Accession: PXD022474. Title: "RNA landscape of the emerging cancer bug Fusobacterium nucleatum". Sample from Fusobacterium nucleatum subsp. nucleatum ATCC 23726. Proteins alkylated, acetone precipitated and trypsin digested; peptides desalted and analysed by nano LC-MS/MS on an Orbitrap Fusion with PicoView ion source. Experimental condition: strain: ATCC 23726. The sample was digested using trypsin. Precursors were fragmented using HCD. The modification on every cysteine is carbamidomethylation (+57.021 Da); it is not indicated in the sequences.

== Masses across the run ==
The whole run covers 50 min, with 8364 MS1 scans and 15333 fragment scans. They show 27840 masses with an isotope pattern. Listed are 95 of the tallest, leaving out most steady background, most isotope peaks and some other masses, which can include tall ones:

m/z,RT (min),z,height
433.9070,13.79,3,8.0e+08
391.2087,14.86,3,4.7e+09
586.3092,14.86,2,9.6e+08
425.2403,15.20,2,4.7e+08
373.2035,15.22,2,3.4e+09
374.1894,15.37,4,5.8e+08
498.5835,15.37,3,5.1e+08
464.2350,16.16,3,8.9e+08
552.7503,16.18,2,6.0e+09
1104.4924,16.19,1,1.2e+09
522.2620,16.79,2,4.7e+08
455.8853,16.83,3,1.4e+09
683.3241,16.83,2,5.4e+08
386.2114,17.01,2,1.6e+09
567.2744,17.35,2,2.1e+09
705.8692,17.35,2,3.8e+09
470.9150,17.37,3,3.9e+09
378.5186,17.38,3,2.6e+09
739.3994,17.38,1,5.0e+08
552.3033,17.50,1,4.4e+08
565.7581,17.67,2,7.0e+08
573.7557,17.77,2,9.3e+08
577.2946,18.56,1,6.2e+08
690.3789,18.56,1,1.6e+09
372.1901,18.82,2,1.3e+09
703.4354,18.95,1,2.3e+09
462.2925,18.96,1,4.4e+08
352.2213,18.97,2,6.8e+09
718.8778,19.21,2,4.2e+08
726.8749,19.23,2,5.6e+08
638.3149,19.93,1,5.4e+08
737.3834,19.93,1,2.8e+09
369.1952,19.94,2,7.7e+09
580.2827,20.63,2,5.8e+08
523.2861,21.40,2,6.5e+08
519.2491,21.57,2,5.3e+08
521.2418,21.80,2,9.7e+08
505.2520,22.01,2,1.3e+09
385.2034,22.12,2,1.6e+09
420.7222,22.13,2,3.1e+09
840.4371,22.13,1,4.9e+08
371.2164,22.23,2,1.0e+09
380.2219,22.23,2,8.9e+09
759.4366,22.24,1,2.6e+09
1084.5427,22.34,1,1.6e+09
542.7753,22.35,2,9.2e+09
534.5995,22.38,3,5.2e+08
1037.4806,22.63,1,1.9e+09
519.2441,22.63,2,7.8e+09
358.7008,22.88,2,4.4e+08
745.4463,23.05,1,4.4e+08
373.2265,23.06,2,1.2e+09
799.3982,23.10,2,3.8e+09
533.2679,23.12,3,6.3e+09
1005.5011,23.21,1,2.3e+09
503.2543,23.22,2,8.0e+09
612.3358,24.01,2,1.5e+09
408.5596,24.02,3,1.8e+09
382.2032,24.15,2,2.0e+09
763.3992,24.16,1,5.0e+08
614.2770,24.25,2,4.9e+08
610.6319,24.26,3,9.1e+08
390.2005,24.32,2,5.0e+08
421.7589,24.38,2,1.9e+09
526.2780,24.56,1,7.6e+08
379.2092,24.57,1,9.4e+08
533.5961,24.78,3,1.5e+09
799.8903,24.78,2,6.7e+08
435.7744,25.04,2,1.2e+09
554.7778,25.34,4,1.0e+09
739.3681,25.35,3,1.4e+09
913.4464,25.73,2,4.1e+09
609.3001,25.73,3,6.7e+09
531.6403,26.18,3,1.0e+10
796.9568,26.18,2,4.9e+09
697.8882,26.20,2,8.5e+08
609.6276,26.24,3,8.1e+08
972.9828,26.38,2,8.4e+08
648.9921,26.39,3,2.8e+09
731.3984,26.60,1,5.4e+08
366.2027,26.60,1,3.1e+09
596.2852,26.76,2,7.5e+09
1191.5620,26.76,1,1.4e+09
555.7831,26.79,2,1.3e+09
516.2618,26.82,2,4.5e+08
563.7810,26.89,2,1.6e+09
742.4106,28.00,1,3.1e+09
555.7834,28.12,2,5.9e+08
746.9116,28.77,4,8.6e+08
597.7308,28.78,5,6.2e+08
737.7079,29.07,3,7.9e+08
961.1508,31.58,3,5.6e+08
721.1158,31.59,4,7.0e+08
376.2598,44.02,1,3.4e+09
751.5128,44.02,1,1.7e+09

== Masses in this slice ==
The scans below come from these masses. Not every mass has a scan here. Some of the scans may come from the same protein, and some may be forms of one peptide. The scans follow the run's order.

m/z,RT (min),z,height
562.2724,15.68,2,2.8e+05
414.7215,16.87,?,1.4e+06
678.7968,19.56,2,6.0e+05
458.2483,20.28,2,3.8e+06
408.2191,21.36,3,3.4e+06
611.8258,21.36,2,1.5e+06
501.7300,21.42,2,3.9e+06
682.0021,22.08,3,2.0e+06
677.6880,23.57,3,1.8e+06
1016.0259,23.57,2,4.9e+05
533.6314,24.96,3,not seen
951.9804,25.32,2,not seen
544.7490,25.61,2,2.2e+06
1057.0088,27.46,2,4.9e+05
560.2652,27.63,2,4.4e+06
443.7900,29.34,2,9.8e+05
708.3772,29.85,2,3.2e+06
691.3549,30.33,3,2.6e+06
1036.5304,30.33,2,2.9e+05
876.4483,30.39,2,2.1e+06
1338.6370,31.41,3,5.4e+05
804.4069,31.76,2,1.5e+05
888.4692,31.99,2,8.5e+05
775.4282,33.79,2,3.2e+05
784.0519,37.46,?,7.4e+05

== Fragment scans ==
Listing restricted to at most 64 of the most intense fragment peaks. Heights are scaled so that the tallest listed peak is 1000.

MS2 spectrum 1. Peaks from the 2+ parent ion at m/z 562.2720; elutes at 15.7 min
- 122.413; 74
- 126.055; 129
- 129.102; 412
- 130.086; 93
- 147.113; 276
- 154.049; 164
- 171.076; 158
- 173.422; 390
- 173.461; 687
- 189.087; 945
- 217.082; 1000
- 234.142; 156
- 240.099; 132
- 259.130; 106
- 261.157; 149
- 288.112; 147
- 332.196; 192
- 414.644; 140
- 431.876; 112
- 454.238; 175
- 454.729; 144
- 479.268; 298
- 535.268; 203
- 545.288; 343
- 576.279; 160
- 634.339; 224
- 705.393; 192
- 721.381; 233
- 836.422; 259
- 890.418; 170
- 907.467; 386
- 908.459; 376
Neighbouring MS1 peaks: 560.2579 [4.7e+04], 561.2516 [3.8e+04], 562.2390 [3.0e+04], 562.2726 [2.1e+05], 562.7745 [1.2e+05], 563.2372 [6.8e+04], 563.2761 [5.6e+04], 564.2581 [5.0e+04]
Possible peptides:
* SEADNKFANK, probability 0.99
Fragment annotation: 129.10: y1-H2O, 130.09: y1-NH3, 147.11: y1, 189.09: a2, 217.08: b2, 261.16: y2, 332.20: y3, 454.24: y8++, 479.27: y4, 836.42: y7, 907.47: y8

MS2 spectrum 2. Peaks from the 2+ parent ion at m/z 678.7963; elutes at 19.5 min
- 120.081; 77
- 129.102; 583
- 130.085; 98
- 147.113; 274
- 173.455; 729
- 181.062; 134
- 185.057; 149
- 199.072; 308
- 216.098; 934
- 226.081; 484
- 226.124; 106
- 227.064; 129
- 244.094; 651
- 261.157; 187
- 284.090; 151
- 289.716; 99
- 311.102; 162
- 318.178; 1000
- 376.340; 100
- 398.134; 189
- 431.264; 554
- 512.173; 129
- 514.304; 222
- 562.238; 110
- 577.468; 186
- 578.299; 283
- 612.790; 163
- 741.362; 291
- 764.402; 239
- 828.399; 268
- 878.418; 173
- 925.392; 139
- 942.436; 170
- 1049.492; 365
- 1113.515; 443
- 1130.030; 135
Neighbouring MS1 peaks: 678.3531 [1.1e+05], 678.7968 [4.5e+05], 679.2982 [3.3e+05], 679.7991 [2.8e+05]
Possible peptides:
* NEGNNSYM[Oxidation]IGNK, probability 0.99
Fragment annotation: 129.10: y1-H2O, 130.09: y1-NH3, 147.11: y1, 216.10: a2, 226.08: b2-H2O, 227.06: b2-NH3, 244.09: b2, 261.16: y2, 284.09: b3-NH3, 318.18: y3, 398.13: b4-NH3, 431.26: y4, 512.17: b5-NH3, 514.30: y5-CH4SO, 578.30: y5, 741.36: y6, 764.40: y7-CH4SO, 828.40: y7, 942.44: y8, 1113.52: y10

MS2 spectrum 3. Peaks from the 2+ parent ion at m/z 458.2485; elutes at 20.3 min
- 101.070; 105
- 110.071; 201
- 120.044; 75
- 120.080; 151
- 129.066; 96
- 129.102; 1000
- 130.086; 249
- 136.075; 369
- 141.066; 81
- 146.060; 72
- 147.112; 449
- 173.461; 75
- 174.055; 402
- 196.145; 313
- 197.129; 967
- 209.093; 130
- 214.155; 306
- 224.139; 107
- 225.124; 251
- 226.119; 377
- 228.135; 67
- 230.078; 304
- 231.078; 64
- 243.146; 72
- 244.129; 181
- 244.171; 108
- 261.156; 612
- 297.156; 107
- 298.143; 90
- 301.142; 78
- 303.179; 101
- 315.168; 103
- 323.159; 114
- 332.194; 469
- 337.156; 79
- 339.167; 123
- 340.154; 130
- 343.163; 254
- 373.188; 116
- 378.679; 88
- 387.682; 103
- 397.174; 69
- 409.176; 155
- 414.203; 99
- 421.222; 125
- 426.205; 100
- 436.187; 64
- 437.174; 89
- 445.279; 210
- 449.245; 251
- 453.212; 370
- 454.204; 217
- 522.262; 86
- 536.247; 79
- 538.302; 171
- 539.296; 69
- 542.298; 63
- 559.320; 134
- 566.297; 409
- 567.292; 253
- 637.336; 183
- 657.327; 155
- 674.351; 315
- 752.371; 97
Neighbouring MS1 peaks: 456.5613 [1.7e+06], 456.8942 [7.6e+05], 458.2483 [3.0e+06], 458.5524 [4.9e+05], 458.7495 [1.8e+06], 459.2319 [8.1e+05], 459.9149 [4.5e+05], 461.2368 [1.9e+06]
Possible peptides:
* QLDNLANK, probability 0.99
Fragment annotation: 101.07: a1, 129.10: y1-H2O, 130.09: y1-NH3, 147.11: y1, 214.16: a2, 224.14: b2-H2O, 225.12: b2-NH3, 228.14: int. NL, 230.08: int. DN, 243.15: y2-H2O, 244.13: y2-NH3, 261.16: y2, 315.17: y3-NH3, 332.19: y3, 339.17: b3-H2O, 340.15: b3-NH3, 343.16: int. LDN, 414.20: int. DNLA, 445.28: y4, 449.25: parent-H2O++, 453.21: b4-H2O, 542.30: y5-NH3, 559.32: y5, 566.30: b5-H2O, 637.34: b6-H2O, 657.33: y6-NH3, 674.35: y6, 752.37: b7-NH3

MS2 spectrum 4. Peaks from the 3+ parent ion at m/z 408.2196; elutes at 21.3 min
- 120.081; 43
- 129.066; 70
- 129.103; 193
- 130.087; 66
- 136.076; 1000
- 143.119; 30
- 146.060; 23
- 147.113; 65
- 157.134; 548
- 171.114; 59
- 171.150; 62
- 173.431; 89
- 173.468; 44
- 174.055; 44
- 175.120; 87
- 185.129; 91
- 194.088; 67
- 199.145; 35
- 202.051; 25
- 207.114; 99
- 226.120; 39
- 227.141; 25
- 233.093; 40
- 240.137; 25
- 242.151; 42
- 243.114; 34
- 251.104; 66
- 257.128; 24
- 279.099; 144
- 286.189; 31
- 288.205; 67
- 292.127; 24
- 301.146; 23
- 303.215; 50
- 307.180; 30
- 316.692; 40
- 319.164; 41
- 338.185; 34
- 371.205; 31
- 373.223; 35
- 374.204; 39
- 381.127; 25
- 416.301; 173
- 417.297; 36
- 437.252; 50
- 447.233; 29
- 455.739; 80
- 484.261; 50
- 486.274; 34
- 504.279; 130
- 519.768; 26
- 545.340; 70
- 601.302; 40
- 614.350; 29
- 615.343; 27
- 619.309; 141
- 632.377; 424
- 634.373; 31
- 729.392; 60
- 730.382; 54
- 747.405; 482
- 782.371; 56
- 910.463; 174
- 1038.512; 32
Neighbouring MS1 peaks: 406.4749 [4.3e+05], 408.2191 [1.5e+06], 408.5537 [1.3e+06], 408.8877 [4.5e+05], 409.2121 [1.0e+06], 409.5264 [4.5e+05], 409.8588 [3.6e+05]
Possible peptides:
* ALGAYDSEIRK, probability 0.99
Fragment annotation: 129.07: int. GA, 129.10: y1-H2O, 130.09: y1-NH3, 136.08: immonium Y, 143.12: int. LG-CO, 147.11: y1, 157.13: a2, 171.11: int. LG, 185.13: b2, 242.15: b3, 251.10: int. YD-CO, 279.10: int. YD, 286.19: y2-NH3, 303.22: y2, 316.69: y5++, 374.20: y6++, 416.30: y3, 455.74: y7++, 519.77: y9++, 545.34: y4, 615.34: y5-NH3, 632.38: y5, 729.39: y6-H2O, 730.38: y6-NH3, 747.41: y6, 910.46: y7

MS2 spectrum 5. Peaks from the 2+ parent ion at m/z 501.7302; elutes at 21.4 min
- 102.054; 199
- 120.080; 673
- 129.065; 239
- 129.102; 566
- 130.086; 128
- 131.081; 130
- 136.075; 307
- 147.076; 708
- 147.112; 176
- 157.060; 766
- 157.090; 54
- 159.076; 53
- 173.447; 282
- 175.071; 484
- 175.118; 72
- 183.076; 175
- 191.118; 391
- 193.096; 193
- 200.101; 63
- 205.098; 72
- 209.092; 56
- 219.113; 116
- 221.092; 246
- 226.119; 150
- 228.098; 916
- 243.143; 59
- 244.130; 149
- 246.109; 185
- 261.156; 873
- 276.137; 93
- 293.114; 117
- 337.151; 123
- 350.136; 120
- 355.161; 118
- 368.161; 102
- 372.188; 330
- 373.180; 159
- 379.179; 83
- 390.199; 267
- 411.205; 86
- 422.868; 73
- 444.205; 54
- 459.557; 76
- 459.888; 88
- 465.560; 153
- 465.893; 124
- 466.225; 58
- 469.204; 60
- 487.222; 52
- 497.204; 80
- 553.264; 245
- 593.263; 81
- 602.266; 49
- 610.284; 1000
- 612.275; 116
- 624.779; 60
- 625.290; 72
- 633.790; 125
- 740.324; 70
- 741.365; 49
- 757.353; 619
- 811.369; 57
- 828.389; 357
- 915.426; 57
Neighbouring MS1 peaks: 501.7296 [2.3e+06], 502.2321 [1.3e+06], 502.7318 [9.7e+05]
Possible peptides:
* SSAFGYENK, probability 0.99
Fragment annotation: 102.05: immonium E, 120.08: immonium F, 129.10: y1-H2O, 130.09: y1-NH3, 131.08: int. SA-CO, 136.08: immonium Y, 147.08: a2, 147.11: y1, 157.06: b2-H2O, 159.08: int. SA, 175.07: b2, 191.12: int. AF-CO, 193.10: int. GY-CO, 205.10: int. FG, 219.11: int. AF, 221.09: int. GY, 228.10: b3-H2O, 244.13: y2-NH3, 246.11: b3, 261.16: y2, 276.14: int. AFG, 293.11: int. YE, 350.14: int. GYE, 368.16: int. FGY, 372.19: y3-H2O, 379.18: y6++, 390.20: y3, 497.20: int. FGYE, 553.26: y4, 593.26: y5-NH3, 610.28: y5, 740.32: y6-NH3, 757.35: y6, 811.37: y7-NH3, 828.39: y7, 915.43: y8

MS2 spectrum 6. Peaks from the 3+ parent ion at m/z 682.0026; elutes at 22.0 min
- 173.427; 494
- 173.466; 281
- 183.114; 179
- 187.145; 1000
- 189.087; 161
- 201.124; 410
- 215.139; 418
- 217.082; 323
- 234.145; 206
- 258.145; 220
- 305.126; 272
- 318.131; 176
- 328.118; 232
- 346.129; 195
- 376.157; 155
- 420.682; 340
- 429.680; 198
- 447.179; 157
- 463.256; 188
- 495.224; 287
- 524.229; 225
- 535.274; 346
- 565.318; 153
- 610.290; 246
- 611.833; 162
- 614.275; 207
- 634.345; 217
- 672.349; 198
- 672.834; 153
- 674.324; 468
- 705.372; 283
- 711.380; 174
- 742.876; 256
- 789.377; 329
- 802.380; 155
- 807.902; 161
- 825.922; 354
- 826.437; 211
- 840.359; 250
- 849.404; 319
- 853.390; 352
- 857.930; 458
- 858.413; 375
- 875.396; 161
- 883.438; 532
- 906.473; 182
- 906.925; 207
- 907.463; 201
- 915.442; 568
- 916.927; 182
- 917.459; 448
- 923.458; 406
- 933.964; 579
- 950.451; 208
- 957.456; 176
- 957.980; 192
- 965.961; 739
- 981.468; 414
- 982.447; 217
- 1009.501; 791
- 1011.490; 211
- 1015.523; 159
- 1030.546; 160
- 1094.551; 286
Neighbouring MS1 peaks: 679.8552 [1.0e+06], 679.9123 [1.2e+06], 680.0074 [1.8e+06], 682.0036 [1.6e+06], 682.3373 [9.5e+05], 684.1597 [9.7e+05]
Possible peptides:
* ITDTEFDKIKNEM[Oxidation]STQK, probability 0.99
Fragment annotation: 187.15: a2, 215.14: b2, 258.15: y2-NH3, 318.13: int. TDT, 328.12: int. DTE-H2O, 346.13: int. DTE, 463.26: y4, 610.29: y5, 611.83: y10++, 742.88: y12++, 789.38: y7-CH4SO, 825.92: y14-CH4SO++, 849.40: y14-NH3++, 853.39: y7, 857.93: y14++, 883.44: y15-CH4SO++, 906.93: y15-NH3++, 915.44: y15++, 933.96: y16-CH4SO++, 950.45: b8, 957.46: y16-NH3++, 965.96: y16++, 981.47: y8, 1094.55: y9

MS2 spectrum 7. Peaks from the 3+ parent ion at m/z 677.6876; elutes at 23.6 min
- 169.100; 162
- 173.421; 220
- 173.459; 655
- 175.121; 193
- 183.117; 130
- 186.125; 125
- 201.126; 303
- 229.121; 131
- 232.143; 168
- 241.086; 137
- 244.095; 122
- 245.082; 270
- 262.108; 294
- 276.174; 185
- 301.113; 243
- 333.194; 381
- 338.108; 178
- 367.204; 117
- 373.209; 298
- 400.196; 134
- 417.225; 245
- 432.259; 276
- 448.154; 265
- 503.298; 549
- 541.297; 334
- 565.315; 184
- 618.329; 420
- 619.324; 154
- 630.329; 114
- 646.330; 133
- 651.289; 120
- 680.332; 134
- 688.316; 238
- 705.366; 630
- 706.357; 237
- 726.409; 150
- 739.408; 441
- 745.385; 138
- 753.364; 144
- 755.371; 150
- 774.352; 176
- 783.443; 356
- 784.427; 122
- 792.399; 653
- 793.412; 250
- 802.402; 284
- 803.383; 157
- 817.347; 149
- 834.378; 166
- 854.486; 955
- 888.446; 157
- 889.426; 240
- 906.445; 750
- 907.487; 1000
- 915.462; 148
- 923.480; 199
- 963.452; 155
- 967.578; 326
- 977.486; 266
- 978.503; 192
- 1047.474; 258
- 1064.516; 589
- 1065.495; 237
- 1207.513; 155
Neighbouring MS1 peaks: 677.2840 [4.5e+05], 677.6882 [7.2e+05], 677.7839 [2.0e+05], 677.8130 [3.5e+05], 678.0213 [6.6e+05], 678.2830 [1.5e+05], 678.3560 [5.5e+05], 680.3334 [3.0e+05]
Possible peptides:
* KIVNVGDGAISANSSDAVTGR, probability 0.99
Fragment annotation: 175.12: y1, 232.14: y2, 244.10: int. DGA, 333.19: y3, 432.26: y4, 503.30: y5, 618.33: y6, 688.32: y7-NH3, 705.37: y7, 726.41: b7, 783.44: b8, 792.40: y8, 854.49: b9, 888.45: y9-H2O, 889.43: y9-NH3, 906.45: y9, 967.58: b10, 977.49: y10, 1047.47: y11-NH3, 1064.52: y11

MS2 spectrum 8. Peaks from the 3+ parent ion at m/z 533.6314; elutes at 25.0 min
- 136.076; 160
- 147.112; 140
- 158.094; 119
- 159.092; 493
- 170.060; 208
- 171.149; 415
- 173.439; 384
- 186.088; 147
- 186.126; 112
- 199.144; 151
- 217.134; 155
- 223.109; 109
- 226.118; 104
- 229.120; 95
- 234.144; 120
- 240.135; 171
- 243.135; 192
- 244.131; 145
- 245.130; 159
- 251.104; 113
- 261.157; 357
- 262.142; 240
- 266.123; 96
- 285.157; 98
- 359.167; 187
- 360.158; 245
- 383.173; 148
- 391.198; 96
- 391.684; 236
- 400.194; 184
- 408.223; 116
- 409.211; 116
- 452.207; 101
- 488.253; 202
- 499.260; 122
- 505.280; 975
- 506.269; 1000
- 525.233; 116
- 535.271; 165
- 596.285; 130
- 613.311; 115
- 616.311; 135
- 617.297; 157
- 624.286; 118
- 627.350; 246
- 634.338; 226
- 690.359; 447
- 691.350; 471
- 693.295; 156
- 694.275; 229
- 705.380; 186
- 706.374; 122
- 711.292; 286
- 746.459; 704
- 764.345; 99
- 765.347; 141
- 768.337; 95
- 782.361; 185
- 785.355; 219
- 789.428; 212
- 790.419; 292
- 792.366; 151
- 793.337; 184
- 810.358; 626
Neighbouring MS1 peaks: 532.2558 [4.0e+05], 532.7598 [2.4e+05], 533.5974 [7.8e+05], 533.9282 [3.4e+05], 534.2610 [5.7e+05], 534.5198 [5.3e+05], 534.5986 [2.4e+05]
Possible peptides: no reliable match

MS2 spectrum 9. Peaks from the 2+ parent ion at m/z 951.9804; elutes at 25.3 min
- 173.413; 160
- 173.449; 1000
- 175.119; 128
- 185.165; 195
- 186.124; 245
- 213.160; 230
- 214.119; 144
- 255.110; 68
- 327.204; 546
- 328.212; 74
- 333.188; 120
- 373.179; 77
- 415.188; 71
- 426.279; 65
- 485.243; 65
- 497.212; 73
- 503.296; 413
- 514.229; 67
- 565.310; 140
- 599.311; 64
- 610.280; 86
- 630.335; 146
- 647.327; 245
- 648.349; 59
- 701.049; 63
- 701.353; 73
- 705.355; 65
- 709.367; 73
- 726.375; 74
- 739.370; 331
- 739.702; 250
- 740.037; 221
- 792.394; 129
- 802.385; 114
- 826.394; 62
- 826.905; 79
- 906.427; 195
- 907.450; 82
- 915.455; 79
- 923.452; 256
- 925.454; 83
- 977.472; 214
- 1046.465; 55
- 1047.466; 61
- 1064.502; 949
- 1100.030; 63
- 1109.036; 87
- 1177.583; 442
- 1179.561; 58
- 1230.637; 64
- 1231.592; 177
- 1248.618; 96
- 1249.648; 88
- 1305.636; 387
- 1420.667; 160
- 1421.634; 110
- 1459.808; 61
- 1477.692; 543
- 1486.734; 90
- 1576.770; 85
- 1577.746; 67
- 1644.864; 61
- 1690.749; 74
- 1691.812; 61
Relative to scan 7, this peptide measures about 128.09 Da lighter. The peaks in common include scan 7's y1, y3, y5, y7, y8, y9, y10 and y11. Moved by the same mass: that scan's b9 to 726.38 (b8 here).
Possible peptides:
* IVNVGDGAISANSSDAVTGR, probability 0.99
Fragment annotation: 175.12: y1, 185.17: a2, 186.12: int. VN-CO, 213.16: b2, 214.12: int. VN, 327.20: b3, 333.19: y3, 426.28: b4, 503.30: y5, 705.36: y7, 726.38: b8, 792.39: y8, 906.43: y9, 977.47: y10, 1047.47: y11-NH3, 1064.50: y11, 1177.58: y12, 1231.59: y13-NH3, 1248.62: y13, 1305.64: y14, 1420.67: y15, 1477.69: y16, 1576.77: y17

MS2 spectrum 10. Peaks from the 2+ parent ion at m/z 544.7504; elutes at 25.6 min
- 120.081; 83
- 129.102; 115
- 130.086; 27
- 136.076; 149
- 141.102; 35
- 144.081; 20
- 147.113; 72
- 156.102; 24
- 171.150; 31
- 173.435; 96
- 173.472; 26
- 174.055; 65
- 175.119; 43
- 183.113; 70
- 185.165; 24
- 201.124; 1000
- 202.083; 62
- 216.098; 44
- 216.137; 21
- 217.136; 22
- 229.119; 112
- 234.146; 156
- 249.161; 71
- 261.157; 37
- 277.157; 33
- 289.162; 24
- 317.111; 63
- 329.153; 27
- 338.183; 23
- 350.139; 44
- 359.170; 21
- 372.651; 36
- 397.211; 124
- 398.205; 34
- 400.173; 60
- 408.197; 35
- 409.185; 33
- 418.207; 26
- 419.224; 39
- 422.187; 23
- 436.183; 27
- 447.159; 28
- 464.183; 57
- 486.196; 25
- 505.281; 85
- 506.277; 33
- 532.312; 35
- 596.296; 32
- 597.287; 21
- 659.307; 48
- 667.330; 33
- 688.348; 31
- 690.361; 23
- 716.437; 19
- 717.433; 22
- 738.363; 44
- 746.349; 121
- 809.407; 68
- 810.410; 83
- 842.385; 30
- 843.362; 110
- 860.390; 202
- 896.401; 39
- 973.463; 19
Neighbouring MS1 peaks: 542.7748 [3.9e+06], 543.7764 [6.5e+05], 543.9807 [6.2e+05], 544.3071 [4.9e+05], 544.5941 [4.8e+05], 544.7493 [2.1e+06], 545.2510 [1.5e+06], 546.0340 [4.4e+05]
Possible peptides:
* DLNSDFYSK, probability 0.99
Fragment annotation: 120.08: immonium F, 129.10: y1-H2O, 130.09: y1-NH3, 136.08: immonium Y, 147.11: y1, 201.12: a2, 202.08: int. NS, 216.14: y2-H2O, 229.12: b2, 234.15: y2, 317.11: int. NSD, 350.14: int. SDF, 397.21: y3, 422.19: y7-NH3++, 464.18: int. NSDF, 659.31: y5, 746.35: y6, 842.39: y7-H2O, 843.36: y7-NH3, 860.39: y7, 973.46: y8

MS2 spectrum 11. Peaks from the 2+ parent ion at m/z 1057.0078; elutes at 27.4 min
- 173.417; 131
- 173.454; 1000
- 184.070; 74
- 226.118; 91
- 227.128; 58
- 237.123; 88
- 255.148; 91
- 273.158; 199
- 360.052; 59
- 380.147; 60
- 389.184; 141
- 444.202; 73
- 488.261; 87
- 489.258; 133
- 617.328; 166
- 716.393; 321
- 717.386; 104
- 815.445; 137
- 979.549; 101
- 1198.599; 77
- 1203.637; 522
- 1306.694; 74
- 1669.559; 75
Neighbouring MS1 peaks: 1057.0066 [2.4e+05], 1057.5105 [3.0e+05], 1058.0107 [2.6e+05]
Possible peptides:
* GSGVTYDETPQYVVQNEVK, probability 0.60
Fragment annotation: 184.07: b3-H2O, 380.15: int. TYD, 389.18: int. PQY, 489.26: y4, 617.33: y5, 716.39: y6, 1203.64: y10

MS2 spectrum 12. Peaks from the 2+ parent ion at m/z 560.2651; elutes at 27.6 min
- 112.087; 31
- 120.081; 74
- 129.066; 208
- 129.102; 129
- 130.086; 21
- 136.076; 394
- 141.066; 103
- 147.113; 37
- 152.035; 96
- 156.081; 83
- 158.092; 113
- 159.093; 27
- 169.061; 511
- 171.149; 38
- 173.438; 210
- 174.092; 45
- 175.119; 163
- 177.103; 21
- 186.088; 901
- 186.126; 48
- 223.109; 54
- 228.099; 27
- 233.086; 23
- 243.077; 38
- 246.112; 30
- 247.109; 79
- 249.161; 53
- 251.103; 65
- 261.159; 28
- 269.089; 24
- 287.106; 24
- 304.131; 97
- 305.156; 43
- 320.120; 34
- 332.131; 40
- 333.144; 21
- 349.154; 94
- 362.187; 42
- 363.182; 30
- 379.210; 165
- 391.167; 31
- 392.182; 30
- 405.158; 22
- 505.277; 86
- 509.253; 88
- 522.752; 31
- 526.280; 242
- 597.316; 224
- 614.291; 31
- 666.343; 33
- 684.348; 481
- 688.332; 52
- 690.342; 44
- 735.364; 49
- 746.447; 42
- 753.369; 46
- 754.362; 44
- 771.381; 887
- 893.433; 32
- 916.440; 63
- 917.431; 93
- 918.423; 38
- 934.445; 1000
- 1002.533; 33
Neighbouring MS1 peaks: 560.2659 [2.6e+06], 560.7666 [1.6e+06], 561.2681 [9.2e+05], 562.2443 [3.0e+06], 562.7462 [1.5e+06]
Possible peptides:
* GQYSSAFGFR, probability 0.99
Fragment annotation: 112.09: immonium R-NH3, 120.08: immonium F, 136.08: immonium Y, 158.09: a2, 169.06: b2-NH3, 175.12: y1, 186.09: b2, 223.11: int. YS-CO, 251.10: int. YS, 349.15: b3, 362.19: y3-NH3, 379.21: y3, 509.25: y4-NH3, 522.75: y9-H2O++, 526.28: y4, 597.32: y5, 666.34: y6-H2O, 684.35: y6, 753.37: y7-H2O, 754.36: y7-NH3, 771.38: y7, 916.44: y8-H2O, 934.45: y8

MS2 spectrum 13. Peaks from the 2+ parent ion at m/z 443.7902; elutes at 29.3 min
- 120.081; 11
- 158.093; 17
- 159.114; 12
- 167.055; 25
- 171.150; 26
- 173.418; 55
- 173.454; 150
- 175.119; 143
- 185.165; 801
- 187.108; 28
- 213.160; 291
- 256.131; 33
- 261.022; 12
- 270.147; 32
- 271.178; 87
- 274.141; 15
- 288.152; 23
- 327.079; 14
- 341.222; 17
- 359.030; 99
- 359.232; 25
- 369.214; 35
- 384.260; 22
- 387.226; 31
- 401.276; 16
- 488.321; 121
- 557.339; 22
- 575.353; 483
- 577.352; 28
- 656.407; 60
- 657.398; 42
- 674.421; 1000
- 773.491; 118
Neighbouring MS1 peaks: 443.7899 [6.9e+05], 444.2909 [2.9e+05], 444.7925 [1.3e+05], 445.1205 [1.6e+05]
Possible peptides:
* LVVSSLIR, probability 0.99
Fragment annotation: 158.09: y1-NH3, 159.11: int. VS-CO, 175.12: y1, 185.17: a2, 187.11: int. VS, 213.16: b2, 256.13: int. VSS-H2O, 271.18: y2-NH3, 274.14: int. VSS, 384.26: y3-NH3, 387.23: int. VSSL, 488.32: y4, 557.34: y5-H2O, 575.35: y5, 656.41: y6-H2O, 657.40: y6-NH3, 674.42: y6, 773.49: y7

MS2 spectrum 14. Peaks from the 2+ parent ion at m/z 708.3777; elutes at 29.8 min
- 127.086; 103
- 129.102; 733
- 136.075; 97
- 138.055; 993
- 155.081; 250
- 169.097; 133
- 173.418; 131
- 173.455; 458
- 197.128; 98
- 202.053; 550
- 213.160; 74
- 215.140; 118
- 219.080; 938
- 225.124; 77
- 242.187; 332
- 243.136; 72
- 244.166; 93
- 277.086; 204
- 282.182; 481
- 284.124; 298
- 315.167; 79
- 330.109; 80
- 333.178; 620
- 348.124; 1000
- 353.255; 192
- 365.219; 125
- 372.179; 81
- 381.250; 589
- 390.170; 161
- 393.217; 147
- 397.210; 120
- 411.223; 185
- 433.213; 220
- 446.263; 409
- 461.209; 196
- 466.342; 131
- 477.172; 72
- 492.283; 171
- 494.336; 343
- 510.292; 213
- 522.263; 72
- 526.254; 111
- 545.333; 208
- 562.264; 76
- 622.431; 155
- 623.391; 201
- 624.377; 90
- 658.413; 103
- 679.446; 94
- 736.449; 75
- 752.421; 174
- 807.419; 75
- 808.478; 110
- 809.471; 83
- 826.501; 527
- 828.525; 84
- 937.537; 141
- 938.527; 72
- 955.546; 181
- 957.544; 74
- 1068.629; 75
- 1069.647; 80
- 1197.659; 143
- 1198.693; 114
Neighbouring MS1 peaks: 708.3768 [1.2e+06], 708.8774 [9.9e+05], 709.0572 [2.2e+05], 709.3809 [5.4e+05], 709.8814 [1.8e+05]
Possible peptides:
* AM[Oxidation]EIEPALVLKGE, probability 0.99
Fragment annotation: 155.08: b2-CH4SO, 219.08: b2, 282.18: int. PAL, 284.12: b3-CH4SO, 315.17: y3-H2O, 330.11: b3-H2O, 333.18: y3, 348.12: b3, 372.18: int. EIE, 381.25: int. PALV, 390.17: int. M[Oxidation]EI, 397.21: b4-CH4SO, 411.22: int. IEPA, 433.21: a4, 446.26: y4, 461.21: b4, 494.34: int. PALVL, 526.25: b5-CH4SO, 545.33: y5, 622.43: int. PALVLK, 658.41: y6, 808.48: y8-H2O, 809.47: y8-NH3, 826.50: y8, 937.54: y9-H2O, 938.53: y9-NH3, 955.55: y9, 1068.63: y10, 1197.66: y11

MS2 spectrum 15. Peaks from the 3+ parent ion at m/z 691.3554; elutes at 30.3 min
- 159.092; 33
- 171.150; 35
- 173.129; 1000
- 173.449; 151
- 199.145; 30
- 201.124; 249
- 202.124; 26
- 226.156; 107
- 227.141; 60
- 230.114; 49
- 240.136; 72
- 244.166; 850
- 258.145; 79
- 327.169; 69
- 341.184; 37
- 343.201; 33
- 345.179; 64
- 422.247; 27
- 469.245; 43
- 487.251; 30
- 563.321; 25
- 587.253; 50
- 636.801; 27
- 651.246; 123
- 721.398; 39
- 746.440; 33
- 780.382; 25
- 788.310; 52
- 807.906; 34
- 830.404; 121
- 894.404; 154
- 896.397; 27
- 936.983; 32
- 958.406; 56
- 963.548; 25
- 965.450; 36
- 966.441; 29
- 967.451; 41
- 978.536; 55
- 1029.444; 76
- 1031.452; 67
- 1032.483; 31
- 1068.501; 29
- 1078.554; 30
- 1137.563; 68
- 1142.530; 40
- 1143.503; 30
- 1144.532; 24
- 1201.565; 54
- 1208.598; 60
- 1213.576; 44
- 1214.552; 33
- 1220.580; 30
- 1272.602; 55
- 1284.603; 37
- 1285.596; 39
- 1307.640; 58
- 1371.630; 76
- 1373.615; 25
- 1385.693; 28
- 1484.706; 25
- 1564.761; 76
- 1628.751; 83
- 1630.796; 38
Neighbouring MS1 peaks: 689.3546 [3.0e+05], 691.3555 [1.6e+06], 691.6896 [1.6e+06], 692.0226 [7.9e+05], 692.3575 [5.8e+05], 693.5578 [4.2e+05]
Possible peptides:
* TVGSLSAALAGLHPM[Oxidation]QYDPK, probability 0.98
Fragment annotation: 173.13: a2, 201.12: b2, 226.16: y2-H2O, 227.14: y2-NH3, 230.11: int. SAA, 240.14: b3-H2O, 244.17: y2, 258.15: b3, 327.17: b4-H2O, 341.18: y3-H2O, 345.18: b4, 636.80: y11++, 651.25: int. PM[Oxidation]QYD, 807.91: y15++, 830.40: y7-CH4SO, 894.40: y7, 1031.45: y8, 1137.56: y10-CH4SO, 1144.53: y9, 1201.57: y10, 1272.60: y11, 1385.69: y12

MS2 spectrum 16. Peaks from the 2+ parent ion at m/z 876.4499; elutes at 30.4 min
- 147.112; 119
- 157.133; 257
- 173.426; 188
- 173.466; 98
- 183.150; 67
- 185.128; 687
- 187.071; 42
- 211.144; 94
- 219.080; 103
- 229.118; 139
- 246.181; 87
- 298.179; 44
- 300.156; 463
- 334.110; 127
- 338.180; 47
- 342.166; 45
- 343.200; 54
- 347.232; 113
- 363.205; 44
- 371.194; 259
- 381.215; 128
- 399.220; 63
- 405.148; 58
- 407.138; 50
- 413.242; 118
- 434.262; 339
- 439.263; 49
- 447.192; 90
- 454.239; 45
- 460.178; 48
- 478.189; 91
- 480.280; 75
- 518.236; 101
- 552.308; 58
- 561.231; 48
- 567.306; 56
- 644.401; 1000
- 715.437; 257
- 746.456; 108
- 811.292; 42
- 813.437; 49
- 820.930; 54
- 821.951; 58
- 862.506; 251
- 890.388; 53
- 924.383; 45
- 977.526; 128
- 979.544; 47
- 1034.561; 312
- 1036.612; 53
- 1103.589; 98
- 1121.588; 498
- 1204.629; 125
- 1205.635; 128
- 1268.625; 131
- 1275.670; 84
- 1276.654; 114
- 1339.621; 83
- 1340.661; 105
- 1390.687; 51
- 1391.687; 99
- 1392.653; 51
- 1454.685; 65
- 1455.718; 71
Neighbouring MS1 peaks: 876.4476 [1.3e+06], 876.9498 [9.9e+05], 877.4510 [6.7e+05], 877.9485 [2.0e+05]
Possible peptides:
* IALDAM[Oxidation]SGDFAPISTVK, probability 0.99
Fragment annotation: 147.11: y1, 157.13: a2, 183.15: int. PI-CO, 185.13: b2, 187.07: int. DA, 211.14: int. PI, 219.08: int. AM[Oxidation], 229.12: int. LD, 246.18: y2, 298.18: int. PIS, 300.16: int. ALD, 334.11: int. DAM[Oxidation], 347.23: y3, 371.19: int. ALDA, 413.24: b4, 434.26: y4, 447.19: int. LDAM[Oxidation], 644.40: y6, 715.44: y7, 862.51: y8, 890.39: b9, 977.53: y9, 1034.56: y10, 1103.59: y11-H2O, 1121.59: y11, 1204.63: y12-CH4SO, 1205.64: y12-CH4SO isotope, 1268.63: y12, 1390.69: y14-CH4SO, 1454.69: y14

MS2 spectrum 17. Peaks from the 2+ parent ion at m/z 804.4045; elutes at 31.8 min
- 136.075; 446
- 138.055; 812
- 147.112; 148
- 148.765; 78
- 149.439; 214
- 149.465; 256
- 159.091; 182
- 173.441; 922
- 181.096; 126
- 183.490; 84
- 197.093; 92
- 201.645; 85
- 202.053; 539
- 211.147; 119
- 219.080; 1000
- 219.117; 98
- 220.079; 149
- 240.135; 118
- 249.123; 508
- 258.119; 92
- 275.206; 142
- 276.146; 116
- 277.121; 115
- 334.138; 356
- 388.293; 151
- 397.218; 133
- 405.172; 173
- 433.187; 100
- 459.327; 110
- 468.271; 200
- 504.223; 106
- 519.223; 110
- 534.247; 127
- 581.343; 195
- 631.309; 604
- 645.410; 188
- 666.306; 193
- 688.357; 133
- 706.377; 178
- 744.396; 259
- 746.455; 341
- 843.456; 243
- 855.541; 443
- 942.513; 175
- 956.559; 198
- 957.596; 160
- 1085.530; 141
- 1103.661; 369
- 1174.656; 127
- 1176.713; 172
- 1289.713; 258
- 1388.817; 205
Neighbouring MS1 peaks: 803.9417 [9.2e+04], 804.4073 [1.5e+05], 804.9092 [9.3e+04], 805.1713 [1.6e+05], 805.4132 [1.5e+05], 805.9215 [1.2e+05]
Possible peptides:
* [Delta:H(2)C(2)]-SYGANFVVLPSGNEK, probability 0.90
Fragment annotation: 136.08: immonium Y, 147.11: y1, 249.12: a2, 277.12: b2, 334.14: b3, 405.17: b4, 519.22: b5, 534.25: y5, 631.31: y6, 744.40: y7, 843.46: y8, 942.51: y9

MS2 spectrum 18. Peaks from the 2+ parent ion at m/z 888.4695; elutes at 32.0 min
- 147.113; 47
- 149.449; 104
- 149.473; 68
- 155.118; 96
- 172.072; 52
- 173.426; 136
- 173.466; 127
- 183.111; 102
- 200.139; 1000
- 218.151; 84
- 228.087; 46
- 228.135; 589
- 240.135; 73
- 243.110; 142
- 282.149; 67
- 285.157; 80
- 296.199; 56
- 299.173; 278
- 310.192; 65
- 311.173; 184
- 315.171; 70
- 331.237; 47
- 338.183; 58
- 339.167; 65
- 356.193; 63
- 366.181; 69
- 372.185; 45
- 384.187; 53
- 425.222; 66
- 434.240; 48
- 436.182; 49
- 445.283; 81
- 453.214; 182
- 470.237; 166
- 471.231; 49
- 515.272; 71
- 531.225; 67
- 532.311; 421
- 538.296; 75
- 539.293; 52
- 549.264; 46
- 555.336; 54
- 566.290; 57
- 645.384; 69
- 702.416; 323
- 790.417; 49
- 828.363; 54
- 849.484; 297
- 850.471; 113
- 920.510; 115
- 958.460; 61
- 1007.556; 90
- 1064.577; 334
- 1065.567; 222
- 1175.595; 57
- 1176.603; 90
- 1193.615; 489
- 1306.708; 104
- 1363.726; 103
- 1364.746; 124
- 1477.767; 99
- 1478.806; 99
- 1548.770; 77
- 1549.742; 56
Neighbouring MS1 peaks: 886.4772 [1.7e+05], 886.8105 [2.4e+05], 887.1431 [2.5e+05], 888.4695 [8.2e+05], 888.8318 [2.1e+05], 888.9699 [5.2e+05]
Possible peptides:
* NIANGIEGSAFGISNLAK, probability 0.99
Fragment annotation: 147.11: y1, 172.07: int. NG, 200.14: a2, 218.15: y2, 228.14: b2, 243.11: int. ANG, 282.15: b3-NH3, 285.16: int. NGI, 299.17: b3, 331.24: y3, 356.19: int. IANG, 445.28: y4, 453.21: b5-NH3, 470.24: b5, 532.31: y5, 566.29: b6-NH3, 702.42: y7, 849.48: y8, 1007.56: y10, 1064.58: y11, 1176.60: y12-NH3, 1193.62: y12, 1306.71: y13, 1363.73: y14, 1477.77: y15

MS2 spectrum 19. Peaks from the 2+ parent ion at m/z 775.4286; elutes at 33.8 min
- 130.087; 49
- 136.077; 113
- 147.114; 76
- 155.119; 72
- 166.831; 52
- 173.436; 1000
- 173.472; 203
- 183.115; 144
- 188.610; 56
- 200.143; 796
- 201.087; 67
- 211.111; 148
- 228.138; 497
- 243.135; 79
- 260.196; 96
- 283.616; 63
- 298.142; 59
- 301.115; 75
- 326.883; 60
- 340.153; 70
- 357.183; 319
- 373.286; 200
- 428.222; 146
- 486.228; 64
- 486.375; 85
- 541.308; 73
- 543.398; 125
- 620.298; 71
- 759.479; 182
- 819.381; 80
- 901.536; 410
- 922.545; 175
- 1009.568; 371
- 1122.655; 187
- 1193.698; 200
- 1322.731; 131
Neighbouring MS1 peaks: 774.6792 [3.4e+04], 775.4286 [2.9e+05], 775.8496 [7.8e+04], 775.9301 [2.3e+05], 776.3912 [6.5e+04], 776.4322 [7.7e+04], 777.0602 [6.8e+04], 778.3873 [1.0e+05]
Possible peptides:
* NLEALSYSEGILLK, probability 0.99
Fragment annotation: 130.09: y1-NH3, 136.08: immonium Y, 147.11: y1, 200.14: a2, 211.11: b2-NH3, 228.14: b2, 260.20: y2, 340.15: b3-NH3, 357.18: b3, 373.29: y3, 428.22: b4, 486.38: y4, 541.31: b5, 543.40: y5, 759.48: y7, 922.55: y8, 1009.57: y9, 1122.66: y10, 1193.70: y11, 1322.73: y12

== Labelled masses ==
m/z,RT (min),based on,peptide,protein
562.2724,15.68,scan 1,SEADNKFANK,Hep/Hag repeat protein (D5RAW6)
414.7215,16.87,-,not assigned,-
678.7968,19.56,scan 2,NEGNNSYM[Oxidation]IGNK,Hep/Hag repeat protein (D5RAW6)
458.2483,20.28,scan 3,QLDNLANK,"Efflux ABC transporter, permease protein (D5RCB3)"
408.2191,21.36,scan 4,ALGAYDSEIRK,"Efflux ABC transporter, permease protein (D5RCB3)"
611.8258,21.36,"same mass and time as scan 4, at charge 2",ALGAYDSEIRK,"Efflux ABC transporter, permease protein (D5RCB3)"
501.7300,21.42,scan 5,SSAFGYENK,Hep/Hag repeat protein (D5RAW6)
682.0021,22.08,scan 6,ITDTEFDKIKNEM[Oxidation]STQK,"Efflux ABC transporter, permease protein (D5RCB3)"
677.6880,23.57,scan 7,KIVNVGDGAISANSSDAVTGR,Hep/Hag repeat protein (D5RAW6)
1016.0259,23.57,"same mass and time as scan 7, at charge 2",KIVNVGDGAISANSSDAVTGR,Hep/Hag repeat protein (D5RAW6)
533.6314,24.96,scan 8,not assigned,-
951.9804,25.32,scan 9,IVNVGDGAISANSSDAVTGR,Hep/Hag repeat protein (D5RAW6)
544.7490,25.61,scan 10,DLNSDFYSK,"Efflux ABC transporter, permease protein (D5RCB3)"
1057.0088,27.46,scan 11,GSGVTYDETPQYVVQNEVK (uncertain),"Hep/Hag repeat protein (D5RAW6), if the peptide is right"
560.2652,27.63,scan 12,GQYSSAFGFR,Hep/Hag repeat protein (D5RAW6)
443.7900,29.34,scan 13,LVVSSLIR,"Efflux ABC transporter, permease protein (D5RCB3)"
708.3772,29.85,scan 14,AM[Oxidation]EIEPALVLKGE,"Efflux ABC transporter, permease protein (D5RCB3)"
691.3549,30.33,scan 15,TVGSLSAALAGLHPM[Oxidation]QYDPK,Hep/Hag repeat protein (D5RAW6)
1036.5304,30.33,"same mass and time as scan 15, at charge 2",TVGSLSAALAGLHPM[Oxidation]QYDPK,Hep/Hag repeat protein (D5RAW6)
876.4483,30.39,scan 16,IALDAM[Oxidation]SGDFAPISTVK,plsX
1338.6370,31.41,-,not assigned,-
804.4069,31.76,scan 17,[Delta:H(2)C(2)]-SYGANFVVLPSGNEK,"Efflux ABC transporter, permease protein (D5RCB3)"
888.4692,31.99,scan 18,NIANGIEGSAFGISNLAK,Hep/Hag repeat protein (D5RAW6)
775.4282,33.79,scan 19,NLEALSYSEGILLK,tolC
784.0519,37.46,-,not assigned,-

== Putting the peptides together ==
- Scans 1, 2, 5, 7, 9, 12, 15 and 18: 8 peptides of Hep/Hag repeat protein (HMPREF0397_0351, D5RAW6). These scans cover residues 50-58, 71-98, 164-175, 226-246, 304-313 and 369-388 of its 492 residues. Scan 11 may belong here too.
- Scans 3, 4, 6, 10, 13, 14 and 17: 7 peptides of Efflux ABC transporter, permease protein (HMPREF0397_0848, D5RCB3). These scans cover residues 10-17, 56-87, 183-191, 239-246, 312-322 and 388-400 of its 400 residues.